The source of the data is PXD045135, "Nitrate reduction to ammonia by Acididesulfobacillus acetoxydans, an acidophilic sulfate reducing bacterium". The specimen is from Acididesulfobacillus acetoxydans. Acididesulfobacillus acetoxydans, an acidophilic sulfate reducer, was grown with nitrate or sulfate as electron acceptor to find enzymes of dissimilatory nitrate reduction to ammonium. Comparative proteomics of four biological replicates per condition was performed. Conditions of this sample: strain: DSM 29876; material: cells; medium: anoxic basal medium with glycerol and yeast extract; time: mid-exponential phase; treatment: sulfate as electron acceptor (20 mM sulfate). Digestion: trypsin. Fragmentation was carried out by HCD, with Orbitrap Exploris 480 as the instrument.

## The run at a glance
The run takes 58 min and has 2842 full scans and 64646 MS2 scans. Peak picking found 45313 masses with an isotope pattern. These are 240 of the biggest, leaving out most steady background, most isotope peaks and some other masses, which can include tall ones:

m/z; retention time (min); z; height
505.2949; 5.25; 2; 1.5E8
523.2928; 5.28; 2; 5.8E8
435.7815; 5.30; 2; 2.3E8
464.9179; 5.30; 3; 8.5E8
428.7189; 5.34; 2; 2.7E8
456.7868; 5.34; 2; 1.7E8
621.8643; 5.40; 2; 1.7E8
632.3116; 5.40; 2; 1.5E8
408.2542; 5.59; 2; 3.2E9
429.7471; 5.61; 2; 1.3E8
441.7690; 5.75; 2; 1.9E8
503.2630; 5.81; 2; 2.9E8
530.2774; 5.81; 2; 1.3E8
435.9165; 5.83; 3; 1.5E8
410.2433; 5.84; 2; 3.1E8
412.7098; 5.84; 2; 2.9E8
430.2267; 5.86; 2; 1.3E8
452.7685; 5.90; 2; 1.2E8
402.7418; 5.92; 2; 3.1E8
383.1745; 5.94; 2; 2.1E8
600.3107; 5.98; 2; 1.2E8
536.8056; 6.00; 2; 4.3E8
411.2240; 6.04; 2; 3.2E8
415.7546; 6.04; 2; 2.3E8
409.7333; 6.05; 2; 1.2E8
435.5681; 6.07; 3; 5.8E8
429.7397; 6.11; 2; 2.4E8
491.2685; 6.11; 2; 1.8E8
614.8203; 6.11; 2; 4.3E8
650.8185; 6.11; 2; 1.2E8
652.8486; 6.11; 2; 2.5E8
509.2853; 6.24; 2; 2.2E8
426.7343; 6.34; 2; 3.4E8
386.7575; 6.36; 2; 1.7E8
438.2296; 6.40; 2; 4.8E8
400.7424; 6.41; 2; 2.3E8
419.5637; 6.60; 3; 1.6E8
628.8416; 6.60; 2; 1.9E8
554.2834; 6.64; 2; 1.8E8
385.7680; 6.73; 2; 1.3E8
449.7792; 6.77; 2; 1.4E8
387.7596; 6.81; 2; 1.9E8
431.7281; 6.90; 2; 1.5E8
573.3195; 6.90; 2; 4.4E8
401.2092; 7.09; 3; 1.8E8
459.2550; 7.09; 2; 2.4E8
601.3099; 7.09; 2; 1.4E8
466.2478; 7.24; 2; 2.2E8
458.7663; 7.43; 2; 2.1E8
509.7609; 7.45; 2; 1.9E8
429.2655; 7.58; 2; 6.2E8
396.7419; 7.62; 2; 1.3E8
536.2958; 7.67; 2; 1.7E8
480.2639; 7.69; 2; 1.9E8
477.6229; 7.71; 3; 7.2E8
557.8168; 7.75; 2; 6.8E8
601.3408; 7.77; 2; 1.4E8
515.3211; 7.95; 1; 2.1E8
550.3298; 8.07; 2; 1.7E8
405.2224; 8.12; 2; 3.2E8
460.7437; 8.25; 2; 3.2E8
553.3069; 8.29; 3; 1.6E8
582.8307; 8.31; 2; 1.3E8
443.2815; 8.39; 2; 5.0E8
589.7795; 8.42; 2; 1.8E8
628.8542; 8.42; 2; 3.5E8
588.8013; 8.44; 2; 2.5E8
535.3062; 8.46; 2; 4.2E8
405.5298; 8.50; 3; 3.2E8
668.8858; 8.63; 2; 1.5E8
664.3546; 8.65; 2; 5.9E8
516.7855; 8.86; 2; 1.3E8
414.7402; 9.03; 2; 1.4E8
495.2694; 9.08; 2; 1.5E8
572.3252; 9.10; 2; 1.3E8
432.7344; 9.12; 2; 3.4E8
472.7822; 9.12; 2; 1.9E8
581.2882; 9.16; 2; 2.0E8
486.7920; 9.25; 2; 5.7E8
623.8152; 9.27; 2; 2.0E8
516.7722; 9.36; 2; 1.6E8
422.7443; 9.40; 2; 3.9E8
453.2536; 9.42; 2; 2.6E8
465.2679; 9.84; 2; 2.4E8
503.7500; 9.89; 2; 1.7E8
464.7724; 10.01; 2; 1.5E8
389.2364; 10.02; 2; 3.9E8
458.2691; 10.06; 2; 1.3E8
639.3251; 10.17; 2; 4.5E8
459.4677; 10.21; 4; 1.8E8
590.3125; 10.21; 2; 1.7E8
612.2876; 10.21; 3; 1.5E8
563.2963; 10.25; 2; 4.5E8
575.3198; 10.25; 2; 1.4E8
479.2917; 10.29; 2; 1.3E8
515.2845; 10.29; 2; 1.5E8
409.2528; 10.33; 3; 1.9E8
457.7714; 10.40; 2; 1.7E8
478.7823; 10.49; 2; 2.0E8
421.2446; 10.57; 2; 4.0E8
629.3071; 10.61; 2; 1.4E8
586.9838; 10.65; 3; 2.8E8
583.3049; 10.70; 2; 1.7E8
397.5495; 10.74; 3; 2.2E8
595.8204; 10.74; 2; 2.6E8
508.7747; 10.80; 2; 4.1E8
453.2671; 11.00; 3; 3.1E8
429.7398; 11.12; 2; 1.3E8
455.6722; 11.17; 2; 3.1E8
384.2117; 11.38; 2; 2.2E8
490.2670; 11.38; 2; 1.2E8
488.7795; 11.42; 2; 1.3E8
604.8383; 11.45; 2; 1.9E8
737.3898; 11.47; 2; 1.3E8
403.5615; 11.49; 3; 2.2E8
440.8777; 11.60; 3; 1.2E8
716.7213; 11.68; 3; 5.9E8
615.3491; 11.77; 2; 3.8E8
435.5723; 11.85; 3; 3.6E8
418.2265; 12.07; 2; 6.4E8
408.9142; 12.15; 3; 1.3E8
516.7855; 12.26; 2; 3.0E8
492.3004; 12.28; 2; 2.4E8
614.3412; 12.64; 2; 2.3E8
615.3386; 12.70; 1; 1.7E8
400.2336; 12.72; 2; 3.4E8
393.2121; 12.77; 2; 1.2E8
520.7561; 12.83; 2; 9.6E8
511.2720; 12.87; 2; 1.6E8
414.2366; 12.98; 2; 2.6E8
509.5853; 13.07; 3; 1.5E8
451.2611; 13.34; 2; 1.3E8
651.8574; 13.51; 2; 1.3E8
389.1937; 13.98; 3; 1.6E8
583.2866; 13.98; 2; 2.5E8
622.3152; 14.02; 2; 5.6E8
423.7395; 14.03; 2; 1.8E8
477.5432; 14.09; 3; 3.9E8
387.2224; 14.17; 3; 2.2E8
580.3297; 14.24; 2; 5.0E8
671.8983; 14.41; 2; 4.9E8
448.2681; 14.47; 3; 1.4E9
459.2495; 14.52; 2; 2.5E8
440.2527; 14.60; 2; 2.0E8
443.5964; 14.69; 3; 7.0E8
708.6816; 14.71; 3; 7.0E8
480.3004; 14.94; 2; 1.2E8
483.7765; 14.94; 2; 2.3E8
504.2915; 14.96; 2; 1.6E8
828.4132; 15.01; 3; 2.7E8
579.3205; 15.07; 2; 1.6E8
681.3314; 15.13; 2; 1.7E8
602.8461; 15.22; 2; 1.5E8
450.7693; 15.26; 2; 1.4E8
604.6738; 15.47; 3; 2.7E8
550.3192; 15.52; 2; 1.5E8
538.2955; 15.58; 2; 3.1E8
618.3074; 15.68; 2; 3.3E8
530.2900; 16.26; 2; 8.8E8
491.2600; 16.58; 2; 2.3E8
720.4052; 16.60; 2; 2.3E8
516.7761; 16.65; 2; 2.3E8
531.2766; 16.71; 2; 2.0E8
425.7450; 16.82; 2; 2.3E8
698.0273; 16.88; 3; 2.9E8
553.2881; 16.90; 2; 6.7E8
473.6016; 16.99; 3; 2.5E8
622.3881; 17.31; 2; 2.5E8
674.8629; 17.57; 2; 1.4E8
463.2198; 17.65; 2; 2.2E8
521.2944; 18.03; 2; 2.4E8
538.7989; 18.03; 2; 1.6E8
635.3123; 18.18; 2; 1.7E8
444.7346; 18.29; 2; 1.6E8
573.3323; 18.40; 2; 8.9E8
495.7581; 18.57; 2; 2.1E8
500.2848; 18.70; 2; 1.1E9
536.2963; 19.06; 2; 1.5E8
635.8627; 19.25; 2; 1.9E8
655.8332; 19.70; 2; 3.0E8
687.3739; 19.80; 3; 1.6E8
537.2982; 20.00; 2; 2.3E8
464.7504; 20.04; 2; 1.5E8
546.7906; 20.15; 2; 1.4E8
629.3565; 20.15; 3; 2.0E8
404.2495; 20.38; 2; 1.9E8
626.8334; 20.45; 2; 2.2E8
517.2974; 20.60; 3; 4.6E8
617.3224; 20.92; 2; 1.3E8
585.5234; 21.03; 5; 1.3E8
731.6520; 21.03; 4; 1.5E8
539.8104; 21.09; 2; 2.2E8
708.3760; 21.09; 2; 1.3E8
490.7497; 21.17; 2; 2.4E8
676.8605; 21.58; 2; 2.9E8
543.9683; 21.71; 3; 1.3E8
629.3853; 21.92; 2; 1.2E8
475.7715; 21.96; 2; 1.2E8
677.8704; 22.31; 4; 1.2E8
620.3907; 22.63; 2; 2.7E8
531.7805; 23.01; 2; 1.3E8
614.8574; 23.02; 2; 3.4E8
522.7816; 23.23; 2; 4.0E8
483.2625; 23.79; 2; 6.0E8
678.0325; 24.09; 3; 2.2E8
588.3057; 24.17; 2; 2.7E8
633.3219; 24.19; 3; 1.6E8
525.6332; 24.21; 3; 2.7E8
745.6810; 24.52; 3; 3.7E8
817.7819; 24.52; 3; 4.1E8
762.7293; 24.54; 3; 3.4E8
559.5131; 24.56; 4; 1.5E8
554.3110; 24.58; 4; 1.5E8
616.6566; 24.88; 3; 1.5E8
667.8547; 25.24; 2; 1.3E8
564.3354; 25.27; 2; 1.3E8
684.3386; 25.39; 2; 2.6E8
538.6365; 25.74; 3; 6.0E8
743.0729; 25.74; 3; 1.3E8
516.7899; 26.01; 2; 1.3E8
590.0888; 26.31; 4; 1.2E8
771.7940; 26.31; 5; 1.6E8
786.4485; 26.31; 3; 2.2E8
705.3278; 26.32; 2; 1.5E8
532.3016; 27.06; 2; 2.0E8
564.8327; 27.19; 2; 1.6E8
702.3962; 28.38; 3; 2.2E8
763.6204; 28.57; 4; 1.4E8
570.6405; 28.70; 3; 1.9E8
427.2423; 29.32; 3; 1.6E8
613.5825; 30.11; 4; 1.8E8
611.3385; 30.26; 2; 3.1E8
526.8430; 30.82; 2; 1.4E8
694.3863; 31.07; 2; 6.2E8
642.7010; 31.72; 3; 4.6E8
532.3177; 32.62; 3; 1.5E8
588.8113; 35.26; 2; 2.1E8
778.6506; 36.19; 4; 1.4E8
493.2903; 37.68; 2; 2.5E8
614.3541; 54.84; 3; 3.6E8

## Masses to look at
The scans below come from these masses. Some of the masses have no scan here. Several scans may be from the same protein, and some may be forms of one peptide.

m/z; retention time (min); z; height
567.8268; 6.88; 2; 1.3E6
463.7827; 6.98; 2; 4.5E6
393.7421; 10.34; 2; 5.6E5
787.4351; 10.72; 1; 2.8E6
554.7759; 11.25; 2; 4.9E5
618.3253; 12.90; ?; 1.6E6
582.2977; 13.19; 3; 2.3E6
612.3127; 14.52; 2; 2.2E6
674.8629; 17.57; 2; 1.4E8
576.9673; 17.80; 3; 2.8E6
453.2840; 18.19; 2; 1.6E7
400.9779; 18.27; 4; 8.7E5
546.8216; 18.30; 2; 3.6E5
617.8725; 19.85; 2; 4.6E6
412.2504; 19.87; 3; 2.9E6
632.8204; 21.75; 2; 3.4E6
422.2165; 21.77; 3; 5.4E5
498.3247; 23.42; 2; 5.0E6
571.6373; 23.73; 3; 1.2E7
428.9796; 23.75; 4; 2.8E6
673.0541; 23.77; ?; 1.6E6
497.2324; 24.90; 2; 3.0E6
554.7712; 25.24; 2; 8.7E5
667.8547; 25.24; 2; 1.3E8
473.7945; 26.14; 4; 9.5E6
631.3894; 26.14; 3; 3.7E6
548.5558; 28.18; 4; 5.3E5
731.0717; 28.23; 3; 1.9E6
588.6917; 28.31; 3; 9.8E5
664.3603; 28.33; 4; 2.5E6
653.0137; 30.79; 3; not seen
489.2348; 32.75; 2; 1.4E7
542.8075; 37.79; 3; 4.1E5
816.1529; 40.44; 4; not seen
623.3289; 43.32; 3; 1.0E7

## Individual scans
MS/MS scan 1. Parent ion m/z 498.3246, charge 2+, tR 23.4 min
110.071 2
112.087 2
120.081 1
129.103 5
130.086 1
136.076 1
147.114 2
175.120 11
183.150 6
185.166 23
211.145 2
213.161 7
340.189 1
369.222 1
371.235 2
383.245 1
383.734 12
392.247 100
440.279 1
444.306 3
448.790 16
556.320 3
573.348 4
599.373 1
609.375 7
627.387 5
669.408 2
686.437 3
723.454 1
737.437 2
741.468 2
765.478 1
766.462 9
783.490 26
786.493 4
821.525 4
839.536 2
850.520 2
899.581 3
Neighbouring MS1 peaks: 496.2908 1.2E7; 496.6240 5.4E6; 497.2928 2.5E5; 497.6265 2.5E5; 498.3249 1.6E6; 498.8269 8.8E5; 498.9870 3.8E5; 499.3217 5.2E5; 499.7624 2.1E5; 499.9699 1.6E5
Matches:
* VLPIELRR, probability 99%
Source protein: Antidote-toxin recognition MazE (DEACI_0504, A0A8S0X385)
Annotation: imm. R-NH3 112.087, y1 175.120, int. LP-CO 183.150, a2 185.166, int. LP 211.145, b2 213.161, int. PIE 340.189, y6-H2O++ 383.245, y6-NH3++ 383.734, y6++ 392.247, y7-NH3++ 440.279, y3 444.306, y7++ 448.790, y4-NH3 556.320, y4 573.348, int. PIELR 609.375, y5-NH3 669.408, y5 686.437, y6-H2O 765.478, y6-NH3 766.462, y6 783.490, b7 821.525

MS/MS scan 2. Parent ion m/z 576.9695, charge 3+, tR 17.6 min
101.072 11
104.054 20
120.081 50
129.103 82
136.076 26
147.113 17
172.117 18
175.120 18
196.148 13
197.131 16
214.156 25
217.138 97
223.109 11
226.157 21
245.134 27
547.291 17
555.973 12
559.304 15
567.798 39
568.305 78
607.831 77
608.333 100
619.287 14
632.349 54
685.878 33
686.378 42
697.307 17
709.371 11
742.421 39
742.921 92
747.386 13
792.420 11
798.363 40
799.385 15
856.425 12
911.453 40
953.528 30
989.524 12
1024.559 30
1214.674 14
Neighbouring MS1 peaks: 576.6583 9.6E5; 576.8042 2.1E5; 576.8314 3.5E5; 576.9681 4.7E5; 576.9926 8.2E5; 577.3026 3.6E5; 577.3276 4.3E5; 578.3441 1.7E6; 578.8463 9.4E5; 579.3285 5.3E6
Matches:
* FGYKNVM(ox)QIPKMEK, probability 60%
Source protein: Large ribosomal subunit protein uL5 (rplE, A0A8S0VVW0), if the peptide is right
Annotation: imm. Q 101.072, imm. M 104.054, imm. F 120.081, y1-H2O 129.103, imm. Y 136.076, y1 147.113, y5 632.349, b6 709.371

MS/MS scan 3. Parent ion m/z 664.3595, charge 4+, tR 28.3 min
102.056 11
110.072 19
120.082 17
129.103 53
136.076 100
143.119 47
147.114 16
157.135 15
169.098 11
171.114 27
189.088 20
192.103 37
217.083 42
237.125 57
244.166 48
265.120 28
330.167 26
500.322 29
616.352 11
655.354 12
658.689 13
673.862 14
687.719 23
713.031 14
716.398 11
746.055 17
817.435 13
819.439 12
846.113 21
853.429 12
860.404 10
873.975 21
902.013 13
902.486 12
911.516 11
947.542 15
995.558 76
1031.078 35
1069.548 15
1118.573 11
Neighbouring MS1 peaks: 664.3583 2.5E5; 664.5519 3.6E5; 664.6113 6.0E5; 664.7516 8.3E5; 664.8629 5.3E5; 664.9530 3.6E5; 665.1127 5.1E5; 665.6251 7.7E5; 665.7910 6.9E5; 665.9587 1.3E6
Matches:
* YTSEIAPALQQKFGYKNVMQIPK, probability 90%
Source protein: Large ribosomal subunit protein uL5 (rplE, A0A8S0VVW0)
Annotation: imm. E 102.056, imm. F 120.082, y1-H2O 129.103, imm. Y 136.076, y1 147.114, int. AP 169.098, int. TS 189.088, int. SE 217.083, a2 237.125, y2 244.166, b2 265.120, int. SEI 330.167, y5 616.352, y18+++ 687.719, y15++ 911.516, y17++ 995.558, y18++ 1031.078

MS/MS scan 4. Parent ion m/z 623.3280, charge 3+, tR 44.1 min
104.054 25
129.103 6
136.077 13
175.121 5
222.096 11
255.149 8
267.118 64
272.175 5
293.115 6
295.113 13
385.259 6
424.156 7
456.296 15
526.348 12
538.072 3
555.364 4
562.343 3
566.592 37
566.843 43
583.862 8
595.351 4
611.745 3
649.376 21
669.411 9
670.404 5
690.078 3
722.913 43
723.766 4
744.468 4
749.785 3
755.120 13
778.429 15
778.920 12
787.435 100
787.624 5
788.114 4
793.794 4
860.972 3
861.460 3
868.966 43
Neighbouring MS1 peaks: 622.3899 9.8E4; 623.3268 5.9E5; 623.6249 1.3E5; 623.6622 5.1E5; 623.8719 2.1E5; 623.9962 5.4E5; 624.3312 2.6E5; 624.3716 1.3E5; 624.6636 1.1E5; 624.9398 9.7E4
Matches:
* MYEFMDRLLNVALPR, probability 99%
Source protein: Large ribosomal subunit protein uL5 (rplE, A0A8S0VVW0)
Annotation: imm. M 104.054, imm. Y 136.077, y1 175.121, y2-NH3 255.149, a2 267.118, y2 272.175, int. YE 293.115, b2 295.113, y3 385.259, b3 424.156, y4 456.296, y9++ 526.348, y5 555.364, y10++ 583.862, y11++ 649.376, y6 669.411, y12++ 722.913, y13-H2O++ 778.429, y13-NH3++ 778.920, y13++ 787.435, y14++ 868.966

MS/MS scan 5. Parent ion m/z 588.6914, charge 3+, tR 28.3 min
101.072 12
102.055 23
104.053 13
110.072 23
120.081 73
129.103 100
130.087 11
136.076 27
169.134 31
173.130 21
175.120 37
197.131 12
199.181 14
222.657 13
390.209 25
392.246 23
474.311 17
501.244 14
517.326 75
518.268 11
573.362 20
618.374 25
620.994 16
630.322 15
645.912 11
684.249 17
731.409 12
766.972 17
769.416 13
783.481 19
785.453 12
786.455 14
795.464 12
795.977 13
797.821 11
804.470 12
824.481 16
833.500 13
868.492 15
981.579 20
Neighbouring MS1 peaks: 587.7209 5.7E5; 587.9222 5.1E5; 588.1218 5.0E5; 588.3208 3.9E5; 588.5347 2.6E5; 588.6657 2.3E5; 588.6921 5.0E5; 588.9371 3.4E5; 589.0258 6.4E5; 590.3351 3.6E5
Against scan 1, this peptide measures about 768.42 Da heavier. The peaks in common include that scan's y1, y6 and y6++. Moved by the same mass: that scan's b2 to 981.579 (b9 here).
Matches:
* VDELGRVVLPIELRR, probability 90%
Source protein: Antidote-toxin recognition MazE (DEACI_0504, A0A8S0X385)
Annotation: imm. E 102.055, y1 175.120, y3++ 222.657, y6++ 392.246, y12+++ 474.311, y13+++ 517.326, y11-NH3++ 645.912, y13-NH3++ 766.972, b7 769.416, y6 783.481, b14-H2O++ 786.455, b14++ 795.464, y14-NH3++ 824.481, b8 868.492, b9 981.579

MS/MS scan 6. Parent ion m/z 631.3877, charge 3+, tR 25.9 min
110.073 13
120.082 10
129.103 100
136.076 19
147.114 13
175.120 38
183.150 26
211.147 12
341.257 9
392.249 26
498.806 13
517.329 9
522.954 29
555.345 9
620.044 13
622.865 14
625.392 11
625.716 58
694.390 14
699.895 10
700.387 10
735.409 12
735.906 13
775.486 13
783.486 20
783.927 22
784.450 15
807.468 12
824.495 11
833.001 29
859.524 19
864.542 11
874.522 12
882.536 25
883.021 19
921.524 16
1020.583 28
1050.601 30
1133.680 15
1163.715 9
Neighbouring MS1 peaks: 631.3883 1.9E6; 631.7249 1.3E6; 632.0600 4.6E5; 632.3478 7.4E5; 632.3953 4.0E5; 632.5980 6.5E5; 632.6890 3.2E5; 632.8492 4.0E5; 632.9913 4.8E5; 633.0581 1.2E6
Relative to scan 5, this peptide measures about 128.09 Da heavier. Recurring here: scan 5's y1, y6, y6++ and y13+++. Moved by the same mass, divided by the ion's charge: scan 5's b14++ to 859.524 (b15++ here).
Matches:
* KVDELGRVVLPIELRR, probability 90%
Source protein: Antidote-toxin recognition MazE (DEACI_0504, A0A8S0X385)
Annotation: y1 175.120, b2-NH3 211.147, y6++ 392.249, b9++ 498.806, y13+++ 517.329, b10++ 555.345, precursor-H2O+++ 625.392, precursor-NH3+++ 625.716, y13++ 775.486, y6 783.486, y14-NH3++ 824.495, y14++ 833.001, b15++ 859.524, y15++ 882.536

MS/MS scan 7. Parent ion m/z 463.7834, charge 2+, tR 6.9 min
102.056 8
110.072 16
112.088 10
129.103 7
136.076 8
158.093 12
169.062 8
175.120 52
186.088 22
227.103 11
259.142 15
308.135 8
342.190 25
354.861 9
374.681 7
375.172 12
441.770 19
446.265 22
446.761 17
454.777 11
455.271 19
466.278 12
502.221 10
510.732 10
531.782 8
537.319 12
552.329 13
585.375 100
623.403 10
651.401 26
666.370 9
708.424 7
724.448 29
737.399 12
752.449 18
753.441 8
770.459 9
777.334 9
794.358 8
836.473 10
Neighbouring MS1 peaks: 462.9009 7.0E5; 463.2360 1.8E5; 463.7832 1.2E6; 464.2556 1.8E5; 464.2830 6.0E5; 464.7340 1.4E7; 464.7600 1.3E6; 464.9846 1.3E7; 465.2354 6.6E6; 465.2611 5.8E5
Matches:
* GQRPIVTR, probability 98%
Source protein: Large ribosomal subunit protein uL5 (rplE, A0A8S0VVW0)
Annotation: imm. R-NH3 112.088, a2 158.093, b2-NH3 169.062, y1 175.120, b2 186.088, y2-NH3 259.142, b3 342.190, precursor-H2O++ 454.777, precursor-NH3++ 455.271, b5 552.329, y5 585.375, a6 623.403, b6 651.401, y6-NH3 724.448, b7 752.449

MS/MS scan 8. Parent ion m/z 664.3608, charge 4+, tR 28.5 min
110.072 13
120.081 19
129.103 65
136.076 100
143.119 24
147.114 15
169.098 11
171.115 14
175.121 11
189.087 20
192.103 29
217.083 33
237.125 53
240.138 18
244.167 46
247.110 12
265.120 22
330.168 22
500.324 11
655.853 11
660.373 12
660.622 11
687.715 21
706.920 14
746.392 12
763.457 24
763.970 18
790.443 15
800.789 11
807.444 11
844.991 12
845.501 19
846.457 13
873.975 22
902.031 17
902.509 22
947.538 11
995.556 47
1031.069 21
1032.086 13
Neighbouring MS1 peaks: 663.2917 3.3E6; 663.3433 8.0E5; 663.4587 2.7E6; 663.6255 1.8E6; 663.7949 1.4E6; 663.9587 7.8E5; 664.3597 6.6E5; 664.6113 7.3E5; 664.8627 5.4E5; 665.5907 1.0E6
Same precursor as scan 3 and at about the same time. The peaks in common include scan 3's b2, y1, y2, y17++, y18++ and y18+++.
Matches:
* YTSEIAPALQQKFGYKNVMQIPK, probability 60%
Source protein: Large ribosomal subunit protein uL5 (rplE, A0A8S0VVW0), if the peptide is right
Annotation: imm. F 120.081, y1-H2O 129.103, imm. Y 136.076, y1 147.114, int. AP 169.098, int. TS 189.087, int. SE 217.083, a2 237.125, int. APA 240.138, y2 244.167, b2-H2O 247.110, b2 265.120, int. SEI 330.168, y18+++ 687.715, y14-NH3++ 846.457, y17++ 995.556, y18++ 1031.069

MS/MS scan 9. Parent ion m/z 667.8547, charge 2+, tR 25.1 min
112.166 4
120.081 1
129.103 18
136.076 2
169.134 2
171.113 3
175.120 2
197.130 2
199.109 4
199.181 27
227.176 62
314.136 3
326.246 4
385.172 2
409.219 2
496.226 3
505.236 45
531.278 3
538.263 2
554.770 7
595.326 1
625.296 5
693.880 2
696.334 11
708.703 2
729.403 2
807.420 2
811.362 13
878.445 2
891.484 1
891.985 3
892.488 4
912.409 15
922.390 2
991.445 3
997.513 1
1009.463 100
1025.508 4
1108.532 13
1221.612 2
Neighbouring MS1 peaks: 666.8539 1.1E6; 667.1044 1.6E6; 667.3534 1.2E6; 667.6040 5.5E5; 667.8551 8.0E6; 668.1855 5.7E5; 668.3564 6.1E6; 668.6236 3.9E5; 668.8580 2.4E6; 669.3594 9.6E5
Matches:
* ILVPTDASEFSR, probability 99%
Source protein: Universal stress protein (DEACI_0687, A0A8S0W1W5)
Annotation: imm. F 120.081, int. VP-CO 169.134, int. PT-CO 171.113, y1 175.120, int. VP 197.130, int. PT 199.109, a2 199.181, b2 227.176, int. PTD 314.136, b3 326.246, int. PTDA 385.172, y3 409.219, y9-H2O++ 496.226, y9++ 505.236, y4 538.263, y10++ 554.770, y5 625.296, y6 696.334, y7 811.362, y8 912.409, y9-H2O 991.445, y9 1009.463, y10 1108.532, y11 1221.612

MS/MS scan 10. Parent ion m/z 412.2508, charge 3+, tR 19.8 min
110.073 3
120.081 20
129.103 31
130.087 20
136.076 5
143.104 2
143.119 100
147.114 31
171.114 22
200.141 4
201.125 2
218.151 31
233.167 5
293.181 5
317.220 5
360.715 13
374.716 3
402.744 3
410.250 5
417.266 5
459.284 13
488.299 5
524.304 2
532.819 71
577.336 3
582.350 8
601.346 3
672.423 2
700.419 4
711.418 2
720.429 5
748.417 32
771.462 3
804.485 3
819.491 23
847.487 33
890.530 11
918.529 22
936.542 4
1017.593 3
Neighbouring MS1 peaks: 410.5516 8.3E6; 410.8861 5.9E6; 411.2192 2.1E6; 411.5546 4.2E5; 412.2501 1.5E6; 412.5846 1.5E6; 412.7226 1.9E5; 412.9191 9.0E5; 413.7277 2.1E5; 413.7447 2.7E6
Matches:
* AVFIRAPYVAK, probability 99%
Source protein: Pyridoxal 5'-phosphate synthase subunit PdxT (pdxT, A0A8S0XUY0)
Annotation: imm. F 120.081, y1-H2O 129.103, y1-NH3 130.087, imm. Y 136.076, a2 143.119, y1 147.114, b2 171.114, y2-H2O 200.141, y2-NH3 201.125, y2 218.151, y3 317.220, y7++ 402.744, int. FIR 417.266, y8++ 459.284, int. FIRA 488.299, y9-NH3++ 524.304, y9++ 532.819, y5 577.336, y10++ 582.350, a8 890.530, b8 918.529, b9 1017.593

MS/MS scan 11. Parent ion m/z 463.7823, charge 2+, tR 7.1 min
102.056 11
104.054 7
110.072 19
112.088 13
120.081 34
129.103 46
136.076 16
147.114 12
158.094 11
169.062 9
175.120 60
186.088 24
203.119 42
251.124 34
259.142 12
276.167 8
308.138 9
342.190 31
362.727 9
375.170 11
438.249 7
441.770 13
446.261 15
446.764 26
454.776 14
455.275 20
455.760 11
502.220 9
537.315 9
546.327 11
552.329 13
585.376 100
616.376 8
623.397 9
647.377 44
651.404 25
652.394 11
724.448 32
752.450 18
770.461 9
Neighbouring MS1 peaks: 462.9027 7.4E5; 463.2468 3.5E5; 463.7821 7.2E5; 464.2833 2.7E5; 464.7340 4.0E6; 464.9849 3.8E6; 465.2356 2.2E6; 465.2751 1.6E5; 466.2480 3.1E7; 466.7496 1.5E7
The same precursor as scan 7 and at about the same time. The peaks in common include that scan's b2, b3, b5, b6, b7, y1 and y5.
Matches:
* GQRPIVTR, probability 98%
Source protein: Large ribosomal subunit protein uL5 (rplE, A0A8S0VVW0)
Annotation: imm. R-NH3 112.088, a2 158.094, b2-NH3 169.062, y1 175.120, b2 186.088, y2-NH3 259.142, y2 276.167, b3 342.190, y6-NH3++ 362.727, precursor-H2O++ 454.776, b5 552.329, y5 585.376, b6 651.404, y6-NH3 724.448, b7 752.450

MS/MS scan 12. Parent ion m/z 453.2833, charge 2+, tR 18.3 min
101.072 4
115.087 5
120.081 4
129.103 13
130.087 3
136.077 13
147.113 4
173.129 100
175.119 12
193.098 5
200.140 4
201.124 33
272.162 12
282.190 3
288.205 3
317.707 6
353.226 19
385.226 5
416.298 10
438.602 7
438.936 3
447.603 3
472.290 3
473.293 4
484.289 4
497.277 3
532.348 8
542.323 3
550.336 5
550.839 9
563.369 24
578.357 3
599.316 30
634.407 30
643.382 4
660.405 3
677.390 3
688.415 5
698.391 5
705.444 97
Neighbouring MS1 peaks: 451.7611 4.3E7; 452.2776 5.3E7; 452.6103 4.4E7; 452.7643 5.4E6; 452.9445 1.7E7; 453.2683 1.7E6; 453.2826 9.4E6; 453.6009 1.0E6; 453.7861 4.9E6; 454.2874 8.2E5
Matches:
* SIAAFKLR, probability 99%
Source protein: Large ribosomal subunit protein uL5 (rplE, A0A8S0VVW0)
Annotation: imm. F 120.081, a2 173.129, y1 175.119, b2 201.124, b3 272.162, y4++ 282.190, y2 288.205, y5++ 317.707, y6++ 353.226, y3 416.298, y4 563.369, y5 634.407, y6-NH3 688.415, y6 705.444
Further peaks fit a co-eluting peptide: RIDVDVQTGKVK [z=3] - y1 147.113, b4 484.289, y5 532.348, b5 599.316, y6 660.405, b6 698.391

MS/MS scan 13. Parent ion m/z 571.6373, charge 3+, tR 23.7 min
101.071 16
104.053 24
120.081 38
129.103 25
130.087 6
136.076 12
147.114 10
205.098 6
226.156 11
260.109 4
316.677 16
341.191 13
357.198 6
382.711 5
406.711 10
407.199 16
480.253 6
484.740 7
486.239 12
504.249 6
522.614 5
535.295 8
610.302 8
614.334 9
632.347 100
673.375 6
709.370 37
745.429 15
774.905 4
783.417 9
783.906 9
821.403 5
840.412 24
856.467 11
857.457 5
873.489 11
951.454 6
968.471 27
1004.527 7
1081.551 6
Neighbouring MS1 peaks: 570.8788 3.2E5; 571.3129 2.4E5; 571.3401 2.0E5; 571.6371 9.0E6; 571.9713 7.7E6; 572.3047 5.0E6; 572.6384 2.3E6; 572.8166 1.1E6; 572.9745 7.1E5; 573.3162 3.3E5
Matches:
* FGYKNVMQIPKMEK, probability 99%
Source protein: Large ribosomal subunit protein uL5 (rplE, A0A8S0VVW0)
Annotation: imm. Q 101.071, imm. M 104.053, imm. F 120.081, y1-H2O 129.103, y1-NH3 130.087, imm. Y 136.076, y1 147.114, b2 205.098, int. PK 226.156, int. MQ 260.109, y5++ 316.677, int. PKM 357.198, y3 407.199, b8++ 484.740, int. PKME 486.239, y13+++ 522.614, y4 535.295, b5 610.302, y5-H2O 614.334, y5 632.347, y11++ 673.375, b6 709.370, y6 745.429, y13-NH3++ 774.905, y13++ 783.417, b13++ 783.906, b7 840.412, y7-NH3 856.467, y7 873.489, b8 968.471, y8 1004.527, b9 1081.551

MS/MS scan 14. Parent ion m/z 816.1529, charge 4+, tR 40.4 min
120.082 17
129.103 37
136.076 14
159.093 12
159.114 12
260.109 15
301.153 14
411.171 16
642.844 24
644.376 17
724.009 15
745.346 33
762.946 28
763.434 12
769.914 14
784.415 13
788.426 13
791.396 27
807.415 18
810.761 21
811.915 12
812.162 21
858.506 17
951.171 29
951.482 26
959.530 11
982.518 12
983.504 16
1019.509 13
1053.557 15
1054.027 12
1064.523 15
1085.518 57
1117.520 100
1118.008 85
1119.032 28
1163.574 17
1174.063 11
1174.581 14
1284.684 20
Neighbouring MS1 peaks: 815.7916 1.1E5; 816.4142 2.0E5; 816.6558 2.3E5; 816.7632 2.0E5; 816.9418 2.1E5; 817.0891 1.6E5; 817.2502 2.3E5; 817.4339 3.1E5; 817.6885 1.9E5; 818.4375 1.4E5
Matches: unidentified

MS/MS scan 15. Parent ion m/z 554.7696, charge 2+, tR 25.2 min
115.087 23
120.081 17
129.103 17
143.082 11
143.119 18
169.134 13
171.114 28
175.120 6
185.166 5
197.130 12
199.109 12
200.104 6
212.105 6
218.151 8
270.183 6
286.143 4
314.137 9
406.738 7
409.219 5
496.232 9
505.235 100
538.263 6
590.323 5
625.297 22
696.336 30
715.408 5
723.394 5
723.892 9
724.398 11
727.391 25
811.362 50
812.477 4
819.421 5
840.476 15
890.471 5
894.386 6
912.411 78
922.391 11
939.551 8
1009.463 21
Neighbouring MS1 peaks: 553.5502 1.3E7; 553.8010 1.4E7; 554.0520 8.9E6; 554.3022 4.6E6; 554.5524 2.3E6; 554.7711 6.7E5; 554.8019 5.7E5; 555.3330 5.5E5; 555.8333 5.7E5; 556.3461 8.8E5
Relative to scan 9, this peptide measures about 226.17 Da lighter. The two peak together, so the shorter may have broken off the longer in the ion source. The peaks in common include scan 9's y3, y4, y5, y6, y7, y8, y9 and y9++.
Matches:
* VPTDASEFSR, probability 99%
Source protein: Universal stress protein (DEACI_0687, A0A8S0W1W5)
Annotation: imm. F 120.081, a2 169.134, int. PT-CO 171.114, y1 175.120, b2 197.130, int. PT 199.109, a3 270.183, int. PTD 314.137, y3 409.219, y9-H2O++ 496.232, y9++ 505.235, y4 538.263, y5 625.297, y6 696.336, y7 811.362, y8 912.411, y9 1009.463

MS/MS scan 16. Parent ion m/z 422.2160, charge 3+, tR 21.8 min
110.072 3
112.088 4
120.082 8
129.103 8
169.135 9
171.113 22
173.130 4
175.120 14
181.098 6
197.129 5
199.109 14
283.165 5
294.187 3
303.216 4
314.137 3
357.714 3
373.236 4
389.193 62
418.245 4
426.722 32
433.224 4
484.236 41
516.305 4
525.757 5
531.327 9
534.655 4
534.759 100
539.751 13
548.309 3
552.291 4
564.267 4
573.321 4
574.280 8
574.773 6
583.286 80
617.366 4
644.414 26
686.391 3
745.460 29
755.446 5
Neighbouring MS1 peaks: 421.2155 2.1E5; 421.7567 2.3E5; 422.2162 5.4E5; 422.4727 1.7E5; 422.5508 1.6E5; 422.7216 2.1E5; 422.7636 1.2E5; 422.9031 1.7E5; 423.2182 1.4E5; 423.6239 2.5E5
Compared with scan 15, the neutral mass is about 156.10 Da heavier. Shared peaks include that scan's b2 and y1. Shifted by that mass, divided by the ion's charge: scan 15's y9++ to 583.286 (y10++ here).
Matches:
* VPTDASEFSRR, probability 98%
Source protein: Universal stress protein (DEACI_0687, A0A8S0W1W5)
Annotation: imm. R-NH3 112.088, imm. F 120.082, a2 169.135, int. PT-CO 171.113, y1 175.120, int. PT-H2O 181.098, b2 197.129, int. PT 199.109, y4++ 283.165, int. PTD 314.137, y10+++ 389.193, y7++ 426.722, y9-H2O++ 525.757, y9++ 534.759, y10-H2O++ 574.280, y10-NH3++ 574.773, y10++ 583.286

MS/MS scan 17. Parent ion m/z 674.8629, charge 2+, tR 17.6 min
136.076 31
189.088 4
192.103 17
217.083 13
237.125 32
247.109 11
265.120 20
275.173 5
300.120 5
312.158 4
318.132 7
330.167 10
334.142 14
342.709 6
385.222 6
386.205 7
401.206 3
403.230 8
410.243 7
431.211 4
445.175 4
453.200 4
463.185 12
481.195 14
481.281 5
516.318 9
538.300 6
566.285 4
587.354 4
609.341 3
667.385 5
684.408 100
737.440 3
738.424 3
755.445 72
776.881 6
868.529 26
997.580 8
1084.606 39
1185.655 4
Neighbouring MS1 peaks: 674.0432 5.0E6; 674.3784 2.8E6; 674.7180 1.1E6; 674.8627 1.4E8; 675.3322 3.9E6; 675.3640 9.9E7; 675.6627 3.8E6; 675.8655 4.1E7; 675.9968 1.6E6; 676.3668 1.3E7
Matches:
* YTSEIAPALQQK, probability 99%
Source protein: Large ribosomal subunit protein uL5 (rplE, A0A8S0VVW0)
Annotation: imm. Y 136.076, int. TS 189.088, int. SE 217.083, a2 237.125, b2-H2O 247.109, b2 265.120, y2 275.173, int. TSE-H2O 300.120, int. SEI-H2O 312.158, int. TSE 318.132, int. SEI 330.167, b3-H2O 334.142, y6++ 342.709, y3-H2O 385.222, y3-NH3 386.205, int. SEIA 401.206, y3 403.230, int. PALQ 410.243, a4 453.200, b4-H2O 463.185, b4 481.195, y4 516.318, int. PALQQ 538.300, y5 587.354, y6-NH3 667.385, y6 684.408, y7-NH3 738.424, y7 755.445, y8 868.529, y9 997.580, y10 1084.606, y11 1185.655

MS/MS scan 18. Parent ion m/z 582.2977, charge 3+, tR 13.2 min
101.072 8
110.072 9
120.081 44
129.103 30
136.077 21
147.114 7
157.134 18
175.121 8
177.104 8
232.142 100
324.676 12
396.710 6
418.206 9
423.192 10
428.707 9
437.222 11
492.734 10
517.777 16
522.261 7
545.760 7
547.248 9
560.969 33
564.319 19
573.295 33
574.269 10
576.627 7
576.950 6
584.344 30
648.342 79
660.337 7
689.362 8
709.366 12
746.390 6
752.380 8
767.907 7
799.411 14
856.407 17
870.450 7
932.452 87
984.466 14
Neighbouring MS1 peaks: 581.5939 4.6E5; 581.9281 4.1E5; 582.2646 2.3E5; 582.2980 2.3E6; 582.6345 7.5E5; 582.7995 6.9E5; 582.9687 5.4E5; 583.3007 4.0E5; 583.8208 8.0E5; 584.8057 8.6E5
Compared with scan 13, this peptide measures about 31.98 Da heavier. Recurring here: scan 13's b6 and y1. Shifted by that mass, divided by the ion's charge: scan 13's y11++ to 689.362, y13++ to 799.411.
Matches:
* FGYKNVM(ox)QIPKM(ox)EK, probability 99%
Source protein: Large ribosomal subunit protein uL5 (rplE, A0A8S0VVW0)
Annotation: imm. Q 101.072, imm. F 120.081, y1-H2O 129.103, imm. Y 136.077, y1 147.114, a2 177.104, y5++ 324.676, y3 423.192, b7++ 428.707, b8++ 492.734, precursor-CH4SO+++ 560.969, precursor-NH3+++ 576.627, y5-CH4SO 584.344, y5 648.342, y11++ 689.362, b6 709.366, y13++ 799.411, b7 856.407, b8 984.466
Further peaks fit a co-eluting peptide: EFARLEADGR [z=2] - y1 175.121, y2 232.142, y4 418.206, y5 547.248, y6 660.337, b6 746.390, b8 932.452

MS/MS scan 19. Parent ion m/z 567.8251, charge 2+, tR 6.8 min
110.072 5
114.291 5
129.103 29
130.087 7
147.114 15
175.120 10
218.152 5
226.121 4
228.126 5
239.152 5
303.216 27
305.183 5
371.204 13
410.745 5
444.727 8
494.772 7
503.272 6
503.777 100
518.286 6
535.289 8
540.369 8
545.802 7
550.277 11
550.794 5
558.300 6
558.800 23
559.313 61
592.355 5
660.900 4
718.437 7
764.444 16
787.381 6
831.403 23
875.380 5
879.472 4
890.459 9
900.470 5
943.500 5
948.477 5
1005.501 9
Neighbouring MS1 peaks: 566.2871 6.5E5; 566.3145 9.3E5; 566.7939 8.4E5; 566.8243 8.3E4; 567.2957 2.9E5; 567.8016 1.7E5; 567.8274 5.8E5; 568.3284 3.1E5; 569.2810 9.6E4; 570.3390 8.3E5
Matches:
* VRDFRGVSAK, probability 99%
Source protein: Large ribosomal subunit protein uL5 (rplE, A0A8S0VVW0)
Annotation: y1-H2O 129.103, y1-NH3 130.087, y1 147.114, y2 218.152, b2-NH3 239.152, y3 305.183, b3 371.204, b9++ 494.772, y9++ 518.286, precursor-NH3++ 559.313, y7 764.444, y8 879.472, b8-NH3 900.470

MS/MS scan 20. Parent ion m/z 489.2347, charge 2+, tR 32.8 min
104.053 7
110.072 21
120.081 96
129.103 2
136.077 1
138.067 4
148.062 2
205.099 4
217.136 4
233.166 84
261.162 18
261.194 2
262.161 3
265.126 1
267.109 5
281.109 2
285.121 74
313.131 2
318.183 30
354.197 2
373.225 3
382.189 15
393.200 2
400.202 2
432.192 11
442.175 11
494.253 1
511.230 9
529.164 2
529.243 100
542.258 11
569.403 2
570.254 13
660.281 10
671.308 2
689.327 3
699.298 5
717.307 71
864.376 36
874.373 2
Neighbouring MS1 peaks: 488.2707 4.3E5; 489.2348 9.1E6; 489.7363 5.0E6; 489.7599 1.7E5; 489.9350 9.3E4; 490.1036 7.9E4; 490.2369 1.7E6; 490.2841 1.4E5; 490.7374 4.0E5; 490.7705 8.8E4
Matches:
* LFGMPFHE, probability 99%
Source protein: Large ribosomal subunit protein uL5 (rplE, A0A8S0VVW0)
Annotation: imm. M 104.053, imm. H 110.072, imm. F 120.081, y1 148.062, int. FG 205.099, a2 233.166, b2 261.162, y4++ 265.126, y2-H2O 267.109, y2 285.121, b3 318.183, int. PFH 382.189, y3 432.192, y4-H2O 511.230, y4 529.243, y5 660.281, y6-H2O 699.298, y6 717.307, y7 864.376

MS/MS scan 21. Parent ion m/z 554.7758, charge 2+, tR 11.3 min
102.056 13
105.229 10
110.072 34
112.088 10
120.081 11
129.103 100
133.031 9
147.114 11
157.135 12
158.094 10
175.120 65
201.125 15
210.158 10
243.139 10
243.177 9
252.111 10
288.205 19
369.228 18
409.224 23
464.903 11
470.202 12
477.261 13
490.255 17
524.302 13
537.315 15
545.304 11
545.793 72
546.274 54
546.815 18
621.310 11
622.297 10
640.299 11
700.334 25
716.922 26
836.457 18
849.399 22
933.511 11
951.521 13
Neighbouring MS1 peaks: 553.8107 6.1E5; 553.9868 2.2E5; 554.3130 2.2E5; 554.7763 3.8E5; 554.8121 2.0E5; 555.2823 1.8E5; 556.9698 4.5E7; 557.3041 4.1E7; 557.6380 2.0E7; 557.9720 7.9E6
Matches: no reliable match

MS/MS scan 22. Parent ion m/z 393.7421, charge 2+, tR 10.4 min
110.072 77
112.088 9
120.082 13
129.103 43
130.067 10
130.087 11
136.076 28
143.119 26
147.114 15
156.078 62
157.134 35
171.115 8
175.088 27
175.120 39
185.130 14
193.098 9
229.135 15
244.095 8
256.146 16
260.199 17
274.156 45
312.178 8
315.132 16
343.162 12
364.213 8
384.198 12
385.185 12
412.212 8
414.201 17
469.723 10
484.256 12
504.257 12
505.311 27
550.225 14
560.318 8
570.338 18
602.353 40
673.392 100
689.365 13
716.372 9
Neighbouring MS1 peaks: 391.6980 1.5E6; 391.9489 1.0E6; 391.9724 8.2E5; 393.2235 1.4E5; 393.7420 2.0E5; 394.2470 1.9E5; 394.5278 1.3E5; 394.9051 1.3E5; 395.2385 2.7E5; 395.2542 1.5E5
Matches:
* IANEVLK, probability 90%
Source protein: 4-hydroxy-tetrahydrodipicolinate reductase (dapB, A0A8S0XA38)
Annotation: y1-H2O 129.103, y1-NH3 130.087, y1 147.114, a2 157.134, b2 185.130, y2 260.199, int. ANE 315.132, int. NEV 343.162, int. ANEV 414.201, y5 602.353, y6 673.392

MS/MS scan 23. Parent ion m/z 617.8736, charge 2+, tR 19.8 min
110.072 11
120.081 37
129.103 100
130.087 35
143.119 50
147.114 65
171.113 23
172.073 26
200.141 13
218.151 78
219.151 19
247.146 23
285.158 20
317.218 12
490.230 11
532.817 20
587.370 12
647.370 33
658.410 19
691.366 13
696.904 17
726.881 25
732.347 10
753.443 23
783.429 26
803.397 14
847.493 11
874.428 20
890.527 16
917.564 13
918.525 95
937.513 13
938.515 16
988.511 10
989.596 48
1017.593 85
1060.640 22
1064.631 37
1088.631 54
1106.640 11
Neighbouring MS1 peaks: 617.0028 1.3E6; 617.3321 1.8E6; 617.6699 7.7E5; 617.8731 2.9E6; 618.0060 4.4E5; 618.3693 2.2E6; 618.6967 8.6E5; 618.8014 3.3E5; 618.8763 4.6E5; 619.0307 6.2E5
The same neutral mass as scan 10, at another charge and at about the same time. Recurring here: that scan's b2, b8, b9, y1, y2, y3 and y9++.
Matches:
* AVFIRAPYVAK, probability 99%
Source protein: Pyridoxal 5'-phosphate synthase subunit PdxT (pdxT, A0A8S0XUY0)
Annotation: imm. F 120.081, y1-H2O 129.103, y1-NH3 130.087, a2 143.119, y1 147.114, b2 171.113, y2-H2O 200.141, y2 218.151, int. VF-CO 219.151, int. VF 247.146, y3 317.218, y9++ 532.817, b5 587.370, b6 658.410, a8 890.527, y8 917.564, b8 918.525, a9 989.596, b9 1017.593, a10 1060.640, y9 1064.631, b10 1088.631

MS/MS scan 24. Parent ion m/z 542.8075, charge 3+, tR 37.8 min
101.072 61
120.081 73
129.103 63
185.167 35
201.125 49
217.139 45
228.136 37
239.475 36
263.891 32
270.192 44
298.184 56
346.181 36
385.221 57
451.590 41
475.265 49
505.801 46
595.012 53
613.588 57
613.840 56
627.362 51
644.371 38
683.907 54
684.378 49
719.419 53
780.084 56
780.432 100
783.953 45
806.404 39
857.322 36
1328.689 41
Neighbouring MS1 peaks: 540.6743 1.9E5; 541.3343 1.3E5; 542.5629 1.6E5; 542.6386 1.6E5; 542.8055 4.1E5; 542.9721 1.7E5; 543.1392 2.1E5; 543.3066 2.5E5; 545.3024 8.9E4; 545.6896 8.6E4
Matches: no confident match

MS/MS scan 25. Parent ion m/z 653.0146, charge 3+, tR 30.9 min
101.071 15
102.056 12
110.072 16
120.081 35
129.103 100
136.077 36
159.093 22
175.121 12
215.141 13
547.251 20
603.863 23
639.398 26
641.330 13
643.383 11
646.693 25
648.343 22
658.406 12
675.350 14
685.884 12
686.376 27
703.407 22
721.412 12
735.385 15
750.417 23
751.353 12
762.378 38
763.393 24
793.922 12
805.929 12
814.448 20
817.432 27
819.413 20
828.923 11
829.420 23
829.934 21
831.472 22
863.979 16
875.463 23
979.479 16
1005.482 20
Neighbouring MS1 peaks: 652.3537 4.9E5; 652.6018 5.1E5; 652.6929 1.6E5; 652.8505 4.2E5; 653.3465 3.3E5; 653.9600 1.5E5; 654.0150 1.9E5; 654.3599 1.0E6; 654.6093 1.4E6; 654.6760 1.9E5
Matches:
* WLAHDGLWFQSIEKAR, probability 90%
Source protein: Cytosolic protein (DEACI_0978, A0A8S0W9E1)
Annotation: imm. Q 101.071, imm. E 102.056, imm. H 110.072, imm. F 120.081, imm. W 159.093, y1 175.121, y6-NH3 686.376, y6 703.407, y13++ 793.922, y7-NH3 814.448, y14++ 829.420, y7 831.472, b8 979.479

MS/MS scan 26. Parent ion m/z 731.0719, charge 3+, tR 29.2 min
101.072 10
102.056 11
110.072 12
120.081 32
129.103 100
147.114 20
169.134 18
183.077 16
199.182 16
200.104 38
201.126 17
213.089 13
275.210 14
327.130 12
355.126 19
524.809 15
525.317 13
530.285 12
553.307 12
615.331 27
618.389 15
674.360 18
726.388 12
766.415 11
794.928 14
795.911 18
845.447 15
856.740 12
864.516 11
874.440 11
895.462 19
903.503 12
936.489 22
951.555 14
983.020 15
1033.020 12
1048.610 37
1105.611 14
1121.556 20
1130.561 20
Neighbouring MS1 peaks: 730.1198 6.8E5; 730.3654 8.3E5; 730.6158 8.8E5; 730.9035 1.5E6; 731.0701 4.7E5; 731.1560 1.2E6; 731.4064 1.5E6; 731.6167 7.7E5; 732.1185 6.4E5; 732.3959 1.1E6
Matches:
* LLFKVSEEKDSALDEIQVK, probability 90%
Source protein: FlaG protein (DEACI_2062, A0A8S0XD64)
Annotation: imm. Q 101.072, imm. E 102.056, imm. F 120.081, y1-H2O 129.103, y1 147.114, a2 199.182, b12++ 674.360, y14++ 795.911, y15++ 845.447, y17++ 983.020

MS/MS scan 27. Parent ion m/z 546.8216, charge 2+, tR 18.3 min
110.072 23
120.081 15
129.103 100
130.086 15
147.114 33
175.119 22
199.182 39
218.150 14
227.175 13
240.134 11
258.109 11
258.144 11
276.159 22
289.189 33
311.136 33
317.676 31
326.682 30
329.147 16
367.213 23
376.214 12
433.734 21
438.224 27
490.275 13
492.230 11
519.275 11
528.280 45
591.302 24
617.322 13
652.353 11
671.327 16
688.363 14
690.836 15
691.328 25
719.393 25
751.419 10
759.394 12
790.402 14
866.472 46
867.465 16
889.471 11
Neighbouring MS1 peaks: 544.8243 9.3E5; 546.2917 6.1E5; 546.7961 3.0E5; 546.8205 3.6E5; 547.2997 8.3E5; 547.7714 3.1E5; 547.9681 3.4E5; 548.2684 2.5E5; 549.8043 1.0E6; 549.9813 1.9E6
Matches:
* LLFKVSEEK, probability 99%
Source protein: FlaG protein (DEACI_2062, A0A8S0XD64)
Annotation: imm. F 120.081, y1-H2O 129.103, y1-NH3 130.086, y1 147.114, a2 199.182, b2 227.175, y2-H2O 258.144, y2 276.159, y7++ 433.734, y8++ 490.275, y4 492.230, y5 591.302, y6 719.393, y7 866.472
Further peaks fit a co-eluting peptide: RGSHITVVVGDKKED [z=3] - b4 438.224, y4 519.275, b6 652.353, y6 691.328, b7 751.419

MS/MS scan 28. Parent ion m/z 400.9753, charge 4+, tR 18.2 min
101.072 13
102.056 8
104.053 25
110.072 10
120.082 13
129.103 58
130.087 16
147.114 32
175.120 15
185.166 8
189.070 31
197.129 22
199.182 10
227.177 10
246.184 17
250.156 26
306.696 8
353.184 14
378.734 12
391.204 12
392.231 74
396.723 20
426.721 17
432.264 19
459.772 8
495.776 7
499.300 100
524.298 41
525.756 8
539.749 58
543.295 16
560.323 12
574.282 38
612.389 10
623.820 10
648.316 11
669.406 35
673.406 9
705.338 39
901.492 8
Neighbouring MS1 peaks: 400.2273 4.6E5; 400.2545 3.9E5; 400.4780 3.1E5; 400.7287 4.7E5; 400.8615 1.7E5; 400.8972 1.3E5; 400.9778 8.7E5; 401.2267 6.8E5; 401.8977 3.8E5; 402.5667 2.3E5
Matches:
* KILVPT(-h2o)DASEFSRR, probability 20%
* KILVPTD(-h2o)ASEFSRR, probability 15%
The site of the modification is ambiguous.
Source protein: Universal stress protein (DEACI_0687, A0A8S0W1W5), if the peptide is right
Annotation under the best match: imm. E 102.056, imm. F 120.082, y1 175.120, y6++ 391.204, precursor-NH3++++ 396.723, y7++ 426.721, y9++ 525.756, y10++ 574.282, y11++ 623.820

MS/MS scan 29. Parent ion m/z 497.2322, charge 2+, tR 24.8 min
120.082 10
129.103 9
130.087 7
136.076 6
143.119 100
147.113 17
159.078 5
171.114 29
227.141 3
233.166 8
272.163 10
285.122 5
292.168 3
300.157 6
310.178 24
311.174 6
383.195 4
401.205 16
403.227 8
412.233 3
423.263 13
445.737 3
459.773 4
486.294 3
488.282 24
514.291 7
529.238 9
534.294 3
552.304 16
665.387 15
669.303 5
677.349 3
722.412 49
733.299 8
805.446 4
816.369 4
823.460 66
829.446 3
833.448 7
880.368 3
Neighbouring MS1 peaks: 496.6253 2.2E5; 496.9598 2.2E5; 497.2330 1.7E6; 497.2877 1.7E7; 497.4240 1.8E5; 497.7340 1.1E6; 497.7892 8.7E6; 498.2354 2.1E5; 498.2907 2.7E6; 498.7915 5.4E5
Relative to scan 20, this peptide measures about 16.00 Da heavier. Recurring here: scan 20's y2 and y4. Moved by the same mass: that scan's y6 to 733.299, y7 to 880.368.
Matches:
* LFGM(ox)PFHE, probability 90%
Source protein: Large ribosomal subunit protein uL5 (rplE, A0A8S0VVW0)
Annotation: imm. F 120.082, a2 233.166, y2 285.122, y4 529.238, y6-CH4SO 669.303, y6 733.299, y7-CH4SO 816.369, y7 880.368
Further peaks fit a co-eluting peptide: GLTGLEIYK [z=2] - y1 147.113, b2 171.114, b3 272.163, y2 310.178, y3 423.263, y4 552.304, y5 665.387, y6 722.412, y7 823.460

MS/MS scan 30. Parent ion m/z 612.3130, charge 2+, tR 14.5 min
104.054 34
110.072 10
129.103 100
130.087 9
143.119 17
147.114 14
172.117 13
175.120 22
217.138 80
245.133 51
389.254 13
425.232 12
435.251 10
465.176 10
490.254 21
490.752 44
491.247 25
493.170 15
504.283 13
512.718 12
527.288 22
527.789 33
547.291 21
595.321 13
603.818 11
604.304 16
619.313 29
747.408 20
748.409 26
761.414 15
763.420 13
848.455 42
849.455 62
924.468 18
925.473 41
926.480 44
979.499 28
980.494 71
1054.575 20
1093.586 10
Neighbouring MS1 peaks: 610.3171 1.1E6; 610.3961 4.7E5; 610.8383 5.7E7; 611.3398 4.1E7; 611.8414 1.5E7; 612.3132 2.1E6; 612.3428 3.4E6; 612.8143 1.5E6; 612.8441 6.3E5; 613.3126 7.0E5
Matches:
* MLMTKDDLTR, probability 99%
Source protein: Cytosolic protein (DEACI_0978, A0A8S0W9E1)
Annotation: imm. M 104.054, y1 175.120, a2 217.138, b2 245.133, y3 389.254, y8++ 490.254, y4 504.283, y5 619.313, y6 747.408, y7 848.455, y8 979.499

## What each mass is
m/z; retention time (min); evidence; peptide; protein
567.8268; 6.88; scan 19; VRDFRGVSAK; rplE
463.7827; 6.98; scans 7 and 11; GQRPIVTR; rplE
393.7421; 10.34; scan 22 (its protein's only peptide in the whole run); IANEVLK; dapB (rests on one peptide)
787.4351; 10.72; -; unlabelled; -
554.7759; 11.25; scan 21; unlabelled; -
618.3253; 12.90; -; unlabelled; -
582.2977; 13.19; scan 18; FGYKNVM(ox)QIPKM(ox)EK; rplE
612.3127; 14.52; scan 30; MLMTKDDLTR; Cytosolic protein (A0A8S0W9E1)
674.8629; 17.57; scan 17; YTSEIAPALQQK; rplE
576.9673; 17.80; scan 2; FGYKNVM(ox)QIPKMEK (uncertain); rplE, if the peptide is right
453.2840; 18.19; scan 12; SIAAFKLR; rplE
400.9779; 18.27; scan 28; KILVPT(-h2o)DASEFSRR (only a guess); Universal stress protein (A0A8S0W1W5), if the peptide is right
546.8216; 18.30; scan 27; LLFKVSEEK; FlaG protein (A0A8S0XD64)
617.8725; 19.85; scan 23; AVFIRAPYVAK; pdxT
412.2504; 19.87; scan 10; AVFIRAPYVAK; pdxT
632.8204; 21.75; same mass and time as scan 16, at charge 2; VPTDASEFSRR; Universal stress protein (A0A8S0W1W5)
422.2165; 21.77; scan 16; VPTDASEFSRR; Universal stress protein (A0A8S0W1W5)
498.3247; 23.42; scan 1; VLPIELRR; Antidote-toxin recognition MazE (A0A8S0X385)
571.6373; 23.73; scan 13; FGYKNVMQIPKMEK; rplE
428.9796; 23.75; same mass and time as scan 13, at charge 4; FGYKNVMQIPKMEK; rplE
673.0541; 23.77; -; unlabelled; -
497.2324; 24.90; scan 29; LFGM(ox)PFHE; rplE
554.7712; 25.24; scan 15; VPTDASEFSR; Universal stress protein (A0A8S0W1W5)
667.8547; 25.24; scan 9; ILVPTDASEFSR; Universal stress protein (A0A8S0W1W5)
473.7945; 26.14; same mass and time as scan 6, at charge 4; KVDELGRVVLPIELRR; Antidote-toxin recognition MazE (A0A8S0X385)
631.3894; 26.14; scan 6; KVDELGRVVLPIELRR; Antidote-toxin recognition MazE (A0A8S0X385)
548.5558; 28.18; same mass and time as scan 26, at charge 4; LLFKVSEEKDSALDEIQVK; FlaG protein (A0A8S0XD64)
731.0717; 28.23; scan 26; LLFKVSEEKDSALDEIQVK; FlaG protein (A0A8S0XD64)
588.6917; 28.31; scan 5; VDELGRVVLPIELRR; Antidote-toxin recognition MazE (A0A8S0X385)
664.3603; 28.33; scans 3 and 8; YTSEIAPALQQKFGYKNVMQIPK; rplE
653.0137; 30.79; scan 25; WLAHDGLWFQSIEKAR; Cytosolic protein (A0A8S0W9E1)
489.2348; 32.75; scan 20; LFGMPFHE; rplE
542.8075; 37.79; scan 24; unlabelled; -
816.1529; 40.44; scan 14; unlabelled; -
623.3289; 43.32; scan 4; MYEFMDRLLNVALPR; rplE

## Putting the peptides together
- Scans 1, 5 and 6: 3 peptides of Antidote-toxin recognition MazE (DEACI_0504, A0A8S0X385). These scans cover residues 9-24 of its 93 residues.
- Scans 3, 4, 7, 11, 12, 13, 17, 18, 19, 20 and 29: 8 peptides of Large ribosomal subunit protein uL5 (rplE, A0A8S0VVW0). These scans cover residues 8-33, 62-69, 73-80, 96-120 and 172-179 of its 179 residues. Scans 2 and 8 may belong here too.
- Scans 9, 15 and 16: 3 peptides of Universal stress protein (DEACI_0687, A0A8S0W1W5). These scans cover residues 8-20 of its 145 residues. Scan 28 may belong here too.
- Scans 25 and 30: 2 peptides of Cytosolic protein (DEACI_0978, A0A8S0W9E1). These scans cover residues 1-10 and 24-39 of its 171 residues.
- Scans 26 and 27: 2 peptides of FlaG protein (DEACI_2062, A0A8S0XD64). These scans cover residues 89-107 of its 144 residues.